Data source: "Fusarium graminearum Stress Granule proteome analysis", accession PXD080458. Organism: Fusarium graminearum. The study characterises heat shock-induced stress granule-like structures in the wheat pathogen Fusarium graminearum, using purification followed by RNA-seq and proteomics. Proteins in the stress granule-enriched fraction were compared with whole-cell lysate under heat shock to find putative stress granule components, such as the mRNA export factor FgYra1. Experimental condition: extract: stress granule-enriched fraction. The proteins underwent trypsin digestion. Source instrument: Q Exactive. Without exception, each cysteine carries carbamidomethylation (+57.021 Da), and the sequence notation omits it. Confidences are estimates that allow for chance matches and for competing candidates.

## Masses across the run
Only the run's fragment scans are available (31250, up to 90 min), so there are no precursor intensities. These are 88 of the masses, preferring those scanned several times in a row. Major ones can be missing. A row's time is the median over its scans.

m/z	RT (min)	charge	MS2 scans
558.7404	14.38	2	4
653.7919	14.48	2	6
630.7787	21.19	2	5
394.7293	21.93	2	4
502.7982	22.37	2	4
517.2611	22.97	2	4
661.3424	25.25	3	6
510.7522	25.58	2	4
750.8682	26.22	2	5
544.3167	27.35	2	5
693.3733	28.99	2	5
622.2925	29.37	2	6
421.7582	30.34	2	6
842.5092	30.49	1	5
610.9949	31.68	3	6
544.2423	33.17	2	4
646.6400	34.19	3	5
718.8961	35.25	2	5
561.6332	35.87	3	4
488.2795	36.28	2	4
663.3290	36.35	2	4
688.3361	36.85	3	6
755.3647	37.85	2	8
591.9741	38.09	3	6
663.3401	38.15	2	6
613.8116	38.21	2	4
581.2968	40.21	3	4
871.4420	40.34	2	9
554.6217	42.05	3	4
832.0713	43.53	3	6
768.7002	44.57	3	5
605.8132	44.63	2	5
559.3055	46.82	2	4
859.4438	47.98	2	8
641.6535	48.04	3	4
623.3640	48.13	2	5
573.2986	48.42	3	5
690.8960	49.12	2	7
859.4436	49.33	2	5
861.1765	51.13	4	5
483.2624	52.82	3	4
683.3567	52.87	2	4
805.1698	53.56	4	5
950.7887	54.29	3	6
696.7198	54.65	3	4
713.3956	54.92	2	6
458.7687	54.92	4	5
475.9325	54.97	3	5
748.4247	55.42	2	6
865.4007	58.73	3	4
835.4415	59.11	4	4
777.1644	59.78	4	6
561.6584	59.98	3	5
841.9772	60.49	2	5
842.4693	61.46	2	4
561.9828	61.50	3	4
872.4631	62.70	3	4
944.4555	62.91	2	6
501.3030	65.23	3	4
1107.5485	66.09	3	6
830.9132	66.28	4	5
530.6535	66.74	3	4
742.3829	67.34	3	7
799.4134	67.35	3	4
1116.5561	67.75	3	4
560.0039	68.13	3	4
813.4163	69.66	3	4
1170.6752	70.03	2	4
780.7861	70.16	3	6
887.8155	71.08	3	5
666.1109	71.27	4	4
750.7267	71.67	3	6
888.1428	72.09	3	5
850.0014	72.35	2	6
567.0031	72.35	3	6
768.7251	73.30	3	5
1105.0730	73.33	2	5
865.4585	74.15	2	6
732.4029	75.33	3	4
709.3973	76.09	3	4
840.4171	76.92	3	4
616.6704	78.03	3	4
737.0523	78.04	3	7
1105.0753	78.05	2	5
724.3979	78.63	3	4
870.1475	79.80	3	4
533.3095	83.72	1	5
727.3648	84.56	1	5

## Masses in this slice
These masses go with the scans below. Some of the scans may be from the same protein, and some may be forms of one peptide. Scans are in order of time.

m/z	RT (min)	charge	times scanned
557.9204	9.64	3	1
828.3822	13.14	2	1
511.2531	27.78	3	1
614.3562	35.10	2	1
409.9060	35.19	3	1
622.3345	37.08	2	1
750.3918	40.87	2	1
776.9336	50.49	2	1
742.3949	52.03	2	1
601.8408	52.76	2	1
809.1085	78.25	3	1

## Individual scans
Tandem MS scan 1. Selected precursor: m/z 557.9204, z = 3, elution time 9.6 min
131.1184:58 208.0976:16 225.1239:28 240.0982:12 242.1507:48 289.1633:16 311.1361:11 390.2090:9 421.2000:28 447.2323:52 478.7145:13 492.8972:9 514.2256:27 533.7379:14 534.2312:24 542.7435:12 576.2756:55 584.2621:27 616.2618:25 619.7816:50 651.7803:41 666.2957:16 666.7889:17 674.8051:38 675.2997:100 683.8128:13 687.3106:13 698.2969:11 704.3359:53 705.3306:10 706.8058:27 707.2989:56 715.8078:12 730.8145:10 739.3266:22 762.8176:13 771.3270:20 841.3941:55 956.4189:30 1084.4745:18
Peak identities: 289.16: y3, 390.21: y4, 447.23: y5, 576.28: y6, 704.34: y7, 841.39: y8, 421.20: y8²⁺, 956.42: y9, 478.71: y9²⁺, 1084.47: y10, 542.74: y10²⁺, 616.26: y11²⁺, 651.78: y12²⁺, 715.81: y13²⁺, 242.15: b2, 687.31: y7-NH3, 533.74: y10-H2O²⁺, 534.23: y10-NH3²⁺, 584.26: y11-CH4SO²⁺, 619.78: y12-CH4SO²⁺, 683.81: y13-CH4SO²⁺, 706.81: y13-H2O²⁺, 707.30: y13-NH3²⁺, 771.33: y14-NH3²⁺, 225.12: b2-NH3
Assignment: LQQAM[+15.9949]QDHQEGTGGR (near certain)

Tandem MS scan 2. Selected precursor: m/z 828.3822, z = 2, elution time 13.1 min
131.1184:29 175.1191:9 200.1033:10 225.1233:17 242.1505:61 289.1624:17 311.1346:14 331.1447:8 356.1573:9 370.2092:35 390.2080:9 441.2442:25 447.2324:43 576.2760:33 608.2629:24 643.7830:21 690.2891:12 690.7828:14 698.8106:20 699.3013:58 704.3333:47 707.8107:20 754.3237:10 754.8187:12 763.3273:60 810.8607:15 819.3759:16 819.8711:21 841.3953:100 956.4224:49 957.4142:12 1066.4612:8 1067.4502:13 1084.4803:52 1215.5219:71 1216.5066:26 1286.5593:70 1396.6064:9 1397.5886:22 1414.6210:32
Against scan 1, this peptide measures about 15.99 Da lighter. The peaks in common include that scan's y3, y4, y5, y6, y7, y8, y9 and y10. Shifted by that mass, divided by the ion's charge: that scan's y11²⁺ to 608.26, y12²⁺ to 643.78, y13²⁺ to 707.81.
Peak identities: 175.12: y1, 289.16: y3, 390.21: y4, 447.23: y5, 576.28: y6, 704.33: y7, 841.40: y8, 956.42: y9, 1084.48: y10, 1215.52: y11, 608.26: y11²⁺, 1286.56: y12, 643.78: y12²⁺, 1414.62: y13, 707.81: y13²⁺, 242.15: b2, 370.21: b3, 441.24: b4, 1066.46: y10-H2O, 1067.45: y10-NH3, 1396.61: y13-H2O, 1397.59: y13-NH3, 698.81: y13-H2O²⁺, 699.30: y13-NH3²⁺, 763.33: y14-NH3²⁺, 225.12: b2-NH3, 819.38: parent-H2O²⁺, 819.87: parent-NH3²⁺, 200.10: QA internal, 331.14: QAM internal
Assignment: LQQAMQDHQEGTGGR (near certain)

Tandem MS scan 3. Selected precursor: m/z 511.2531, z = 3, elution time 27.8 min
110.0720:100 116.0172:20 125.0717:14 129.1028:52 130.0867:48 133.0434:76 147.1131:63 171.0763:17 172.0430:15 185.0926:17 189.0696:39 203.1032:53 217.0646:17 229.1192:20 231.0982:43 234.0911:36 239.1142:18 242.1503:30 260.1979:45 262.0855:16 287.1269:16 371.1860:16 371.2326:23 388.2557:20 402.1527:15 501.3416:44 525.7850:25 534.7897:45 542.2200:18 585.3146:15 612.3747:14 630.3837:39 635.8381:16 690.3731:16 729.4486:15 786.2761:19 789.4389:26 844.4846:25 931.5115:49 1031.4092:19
Peak identities: 147.11: y1, 260.20: y2, 388.26: y3, 501.34: y4, 630.38: y5, 729.45: y6, 844.48: y7, 931.51: y8, 534.79: y9²⁺, 585.31: y10²⁺, 635.84: y11²⁺, 262.09: b2, 402.15: b7²⁺, 1031.41: b9, 129.10: y1-H2O, 130.09: y1-NH3, 371.23: y3-NH3, 612.37: y5-H2O, 525.79: y9-H2O²⁺, 133.04: a1, 234.09: a2, 185.09: TT-H2O internal, 203.10: TT internal, 229.12: VE internal, 239.11: TH internal, 242.15: LQ internal, 110.07: immonium H
Assignment: CTTTHSDVELQIK (near certain)

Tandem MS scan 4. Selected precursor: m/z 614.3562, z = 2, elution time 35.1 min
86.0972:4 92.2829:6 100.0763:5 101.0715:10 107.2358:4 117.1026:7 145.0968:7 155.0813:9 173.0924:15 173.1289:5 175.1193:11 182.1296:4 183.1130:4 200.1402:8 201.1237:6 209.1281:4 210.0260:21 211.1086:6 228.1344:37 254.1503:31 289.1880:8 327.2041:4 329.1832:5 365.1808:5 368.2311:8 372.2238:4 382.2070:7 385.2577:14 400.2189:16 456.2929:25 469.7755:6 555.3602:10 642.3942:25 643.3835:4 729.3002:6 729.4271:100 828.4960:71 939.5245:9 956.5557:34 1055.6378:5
Peak identities: 175.12: y1, 385.26: y3, 456.29: y4, 555.36: y5, 642.39: y6, 729.43: y7, 828.50: y8, 956.56: y9, 173.09: b2, 400.22: b4, 368.23: y3-NH3, 939.52: y9-NH3, 469.78: y9-H2O²⁺, 155.08: b2-H2O, 254.15: b3-H2O, 382.21: b4-H2O, 145.10: a2, 372.22: a4, 173.13: TV-CO internal, 183.11: TV-H2O internal, 200.14: VQ-CO internal, 201.12: TV internal, 228.13: VQ internal, 327.20: VQV internal, 329.18: TVQ internal, 86.10: immonium L/I, 101.07: immonium Q
Assignment: ATVQVSSVAPLR (near certain)

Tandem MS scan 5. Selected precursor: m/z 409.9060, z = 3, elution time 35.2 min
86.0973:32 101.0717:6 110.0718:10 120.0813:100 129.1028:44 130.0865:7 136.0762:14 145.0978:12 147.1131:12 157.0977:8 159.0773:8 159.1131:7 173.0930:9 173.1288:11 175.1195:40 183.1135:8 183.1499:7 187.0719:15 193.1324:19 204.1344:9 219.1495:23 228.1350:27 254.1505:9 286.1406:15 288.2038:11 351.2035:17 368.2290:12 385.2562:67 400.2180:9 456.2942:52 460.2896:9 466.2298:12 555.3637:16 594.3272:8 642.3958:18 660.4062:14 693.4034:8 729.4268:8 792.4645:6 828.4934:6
Same neutral mass as scan 4, in a different charge state and at about the same time. Recurring here: that scan's b4, y1, y3, y4, y5, y6, y7 and y8.
Peak identities: 175.12: y1, 288.20: y2, 385.26: y3, 193.13: y3²⁺, 456.29: y4, 555.36: y5, 642.40: y6, 729.43: y7, 828.49: y8, 173.09: b2, 400.22: b4, 368.23: y3-NH3, 254.15: b3-H2O, 145.10: a2, 228.14: VQ internal, 86.10: immonium L/I, 101.07: immonium Q
Assignment: ATVQVSSVAPLR (near certain)

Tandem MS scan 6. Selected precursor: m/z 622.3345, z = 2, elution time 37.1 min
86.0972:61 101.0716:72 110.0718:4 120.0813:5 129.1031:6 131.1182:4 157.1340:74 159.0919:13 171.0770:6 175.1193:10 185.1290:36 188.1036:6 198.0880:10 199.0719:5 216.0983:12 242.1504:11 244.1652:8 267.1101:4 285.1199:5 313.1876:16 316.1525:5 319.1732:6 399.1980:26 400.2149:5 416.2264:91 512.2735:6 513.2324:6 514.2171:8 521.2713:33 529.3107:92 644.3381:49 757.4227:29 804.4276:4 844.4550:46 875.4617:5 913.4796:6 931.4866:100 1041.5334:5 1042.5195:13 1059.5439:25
Peak identities: 175.12: y1, 319.17: y3, 416.23: y4, 529.31: y5, 644.34: y6, 757.42: y7, 844.46: y8, 931.49: y9, 1059.54: y10, 185.13: b2, 313.19: b3, 399.20: y4-NH3, 913.48: y9-H2O, 1041.53: y10-H2O, 1042.52: y10-NH3, 521.27: y10-H2O²⁺, 157.13: a2, 188.10: QS-CO internal, 198.09: QS-H2O internal, 216.10: QS internal, 242.15: LQ internal, 316.15: SLD internal, 86.10: immonium L/I, 101.07: immonium Q
Assignment: ALQSSLDLPGSR (near certain)

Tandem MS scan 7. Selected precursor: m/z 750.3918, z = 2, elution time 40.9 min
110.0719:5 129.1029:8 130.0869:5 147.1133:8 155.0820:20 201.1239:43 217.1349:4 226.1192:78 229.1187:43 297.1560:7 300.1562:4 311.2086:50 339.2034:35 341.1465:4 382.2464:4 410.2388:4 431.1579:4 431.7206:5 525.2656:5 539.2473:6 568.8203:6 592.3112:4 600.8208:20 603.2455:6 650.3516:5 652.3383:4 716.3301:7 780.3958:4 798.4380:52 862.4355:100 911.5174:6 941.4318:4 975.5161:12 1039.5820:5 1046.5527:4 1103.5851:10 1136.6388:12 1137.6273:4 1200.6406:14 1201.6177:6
Peak identities: 147.11: y1, 650.35: y6, 862.44: y8, 431.72: y8²⁺, 975.52: y9, 1046.55: y10, 1103.59: y11, 1200.64: y12, 600.82: y12²⁺, 229.12: b2, 300.16: b3, 525.27: b6, 129.10: y1-H2O, 130.09: y1-NH3, 798.44: y8-CH4SO, 911.52: y9-CH4SO, 1039.58: y11-CH4SO, 1136.64: y12-CH4SO, 568.82: y12-CH4SO²⁺, 592.31: y12-NH3²⁺, 201.12: a2, 155.08: PG internal, 226.12: APG internal, 297.16: APGA internal, 339.20: LAPG internal, 431.16: PDM[+15.9949]A internal, 603.25: PDM[+15.9949]ATA internal
Assignment: DLAPGAIPDM[+15.9949]ATALK (near certain)

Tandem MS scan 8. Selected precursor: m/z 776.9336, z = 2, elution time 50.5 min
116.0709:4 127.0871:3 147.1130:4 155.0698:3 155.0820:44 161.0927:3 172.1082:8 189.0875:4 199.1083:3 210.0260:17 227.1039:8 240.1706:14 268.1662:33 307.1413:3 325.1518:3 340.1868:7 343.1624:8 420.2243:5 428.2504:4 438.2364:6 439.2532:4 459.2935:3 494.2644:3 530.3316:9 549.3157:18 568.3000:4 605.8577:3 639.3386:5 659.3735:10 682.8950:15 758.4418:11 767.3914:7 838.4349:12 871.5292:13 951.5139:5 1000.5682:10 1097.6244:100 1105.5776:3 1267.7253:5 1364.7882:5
Peak identities: 147.11: y1, 459.29: y4, 530.33: y5, 659.37: y6, 758.44: y7, 871.53: y8, 1000.57: y9, 1097.62: y10, 549.32: y10²⁺, 605.86: y11²⁺, 1267.73: y12, 1364.79: y13, 682.90: y13²⁺, 189.09: b2, 343.16: b4, 325.15: b4-H2O, 438.24: b5-H2O, 161.09: a2, 127.09: PG-CO internal, 155.08: PG internal, 199.11: TP internal, 227.10: PE internal, 268.17: PGL internal, 340.19: LPE internal, 439.25: PELV internal, 494.26: PGLPE internal, 568.30: PELVE internal, 639.34: PELVEA internal
Assignment: STPGLPELVEAQAIK (near certain)

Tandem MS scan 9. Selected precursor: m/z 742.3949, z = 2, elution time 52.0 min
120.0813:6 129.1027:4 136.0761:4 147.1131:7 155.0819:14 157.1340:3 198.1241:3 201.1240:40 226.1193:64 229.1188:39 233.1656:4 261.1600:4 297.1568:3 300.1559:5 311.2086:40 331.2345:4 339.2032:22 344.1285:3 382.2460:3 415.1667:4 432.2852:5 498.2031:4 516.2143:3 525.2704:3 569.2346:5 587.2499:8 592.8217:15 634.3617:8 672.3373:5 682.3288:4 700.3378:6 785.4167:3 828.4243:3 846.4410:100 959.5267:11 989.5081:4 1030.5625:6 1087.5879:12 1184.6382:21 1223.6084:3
Compared with scan 7, the neutral mass is about 15.99 Da lighter. Shared peaks include that scan's b2, b3, b6 and y1. Shifted by that mass: scan 7's y6 to 634.36, y8 to 846.44, y9 to 959.53, y10 to 1030.56, y11 to 1087.59.
Peak identities: 147.11: y1, 331.23: y3, 432.29: y4, 634.36: y6, 846.44: y8, 959.53: y9, 1030.56: y10, 1087.59: y11, 1184.64: y12, 592.82: y12²⁺, 229.12: b2, 300.16: b3, 525.27: b6, 129.10: y1-H2O, 828.42: y8-H2O, 201.12: a2, 155.08: PG internal, 226.12: APG internal, 297.16: APGA internal, 339.20: LAPG internal, 344.13: PDM internal, 415.17: PDMA internal, 516.21: PDMAT internal, 587.25: PDMATA internal
Assignment: DLAPGAIPDMATALK (near certain)

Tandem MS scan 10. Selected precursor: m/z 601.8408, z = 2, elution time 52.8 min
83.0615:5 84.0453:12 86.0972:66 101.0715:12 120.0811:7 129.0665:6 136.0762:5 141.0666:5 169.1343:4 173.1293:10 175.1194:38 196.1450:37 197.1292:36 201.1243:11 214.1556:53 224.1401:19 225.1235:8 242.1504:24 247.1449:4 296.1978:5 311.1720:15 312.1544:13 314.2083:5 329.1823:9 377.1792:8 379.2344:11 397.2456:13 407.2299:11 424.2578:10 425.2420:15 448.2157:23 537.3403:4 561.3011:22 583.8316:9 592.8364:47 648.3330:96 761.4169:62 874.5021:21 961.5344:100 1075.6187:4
Peak identities: 175.12: y1, 377.18: y3, 448.22: y4, 561.30: y5, 648.33: y6, 761.42: y7, 874.50: y8, 961.53: y9, 242.15: b2, 329.18: b3, 224.14: b2-H2O, 225.12: b2-NH3, 311.17: b3-H2O, 312.15: b3-NH3, 424.26: b4-H2O, 425.24: b4-NH3, 537.34: b5-H2O, 101.07: a1, 214.16: a2, 592.84: parent-H2O²⁺, 173.13: LS-CO internal, 201.12: LS internal, 296.20: LSL-H2O internal, 314.21: LSL internal, 84.05: immonium Q-NH3, 86.10: immonium L/I
Assignment: QLSLLSLASDR (near certain)

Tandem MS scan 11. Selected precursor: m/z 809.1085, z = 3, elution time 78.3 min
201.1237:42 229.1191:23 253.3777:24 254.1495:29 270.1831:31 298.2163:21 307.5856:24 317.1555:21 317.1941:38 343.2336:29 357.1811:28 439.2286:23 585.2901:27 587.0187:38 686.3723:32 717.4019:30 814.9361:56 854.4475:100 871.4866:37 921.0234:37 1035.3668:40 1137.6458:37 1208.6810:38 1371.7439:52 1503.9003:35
Peak identities: 317.19: y3, 717.40: y7, 854.45: y8, 1137.65: y11, 1208.68: y12, 1371.74: y13, 686.37: y13²⁺, 814.94: y16²⁺, 871.49: y17²⁺, 921.02: y18²⁺, 229.12: b2, 585.29: b5, 201.12: a2, 357.18: ENL internal
Assignment: EVENLVISAVYAGLLHATLDAAR (very likely)

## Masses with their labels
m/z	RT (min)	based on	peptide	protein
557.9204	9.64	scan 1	LQQAM[+15.9949]QDHQEGTGGR	PCI domain-containing protein (A0A2H3GEW2)
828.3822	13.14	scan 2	LQQAMQDHQEGTGGR	PCI domain-containing protein (A0A2H3GEW2)
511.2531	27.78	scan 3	CTTTHSDVELQIK	PCI domain-containing protein (A0A2H3GEW2)
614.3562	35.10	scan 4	ATVQVSSVAPLR	PCI domain-containing protein (A0A2H3GEW2)
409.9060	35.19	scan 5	ATVQVSSVAPLR	PCI domain-containing protein (A0A2H3GEW2)
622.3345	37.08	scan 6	ALQSSLDLPGSR	PCI domain-containing protein (A0A2H3GEW2)
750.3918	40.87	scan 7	DLAPGAIPDM[+15.9949]ATALK	PCI domain-containing protein (A0A2H3GEW2)
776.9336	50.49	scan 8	STPGLPELVEAQAIK	PCI domain-containing protein (A0A2H3GEW2)
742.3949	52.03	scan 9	DLAPGAIPDMATALK	PCI domain-containing protein (A0A2H3GEW2)
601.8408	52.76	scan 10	QLSLLSLASDR	PCI domain-containing protein (A0A2H3GEW2)
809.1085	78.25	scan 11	EVENLVISAVYAGLLHATLDAAR	PCI domain-containing protein (A0A2H3GEW2)

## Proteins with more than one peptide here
- Scans 1, 2, 3, 4, 5, 6, 7, 8, 9, 10 and 11: 8 peptides of PCI domain-containing protein (FUG_LOCUS289731, A0A2H3GEW2, Gibberella zeae). These scans cover residues 79-93, 96-106, 113-174, 180-192 and 212-226 of its 277 residues.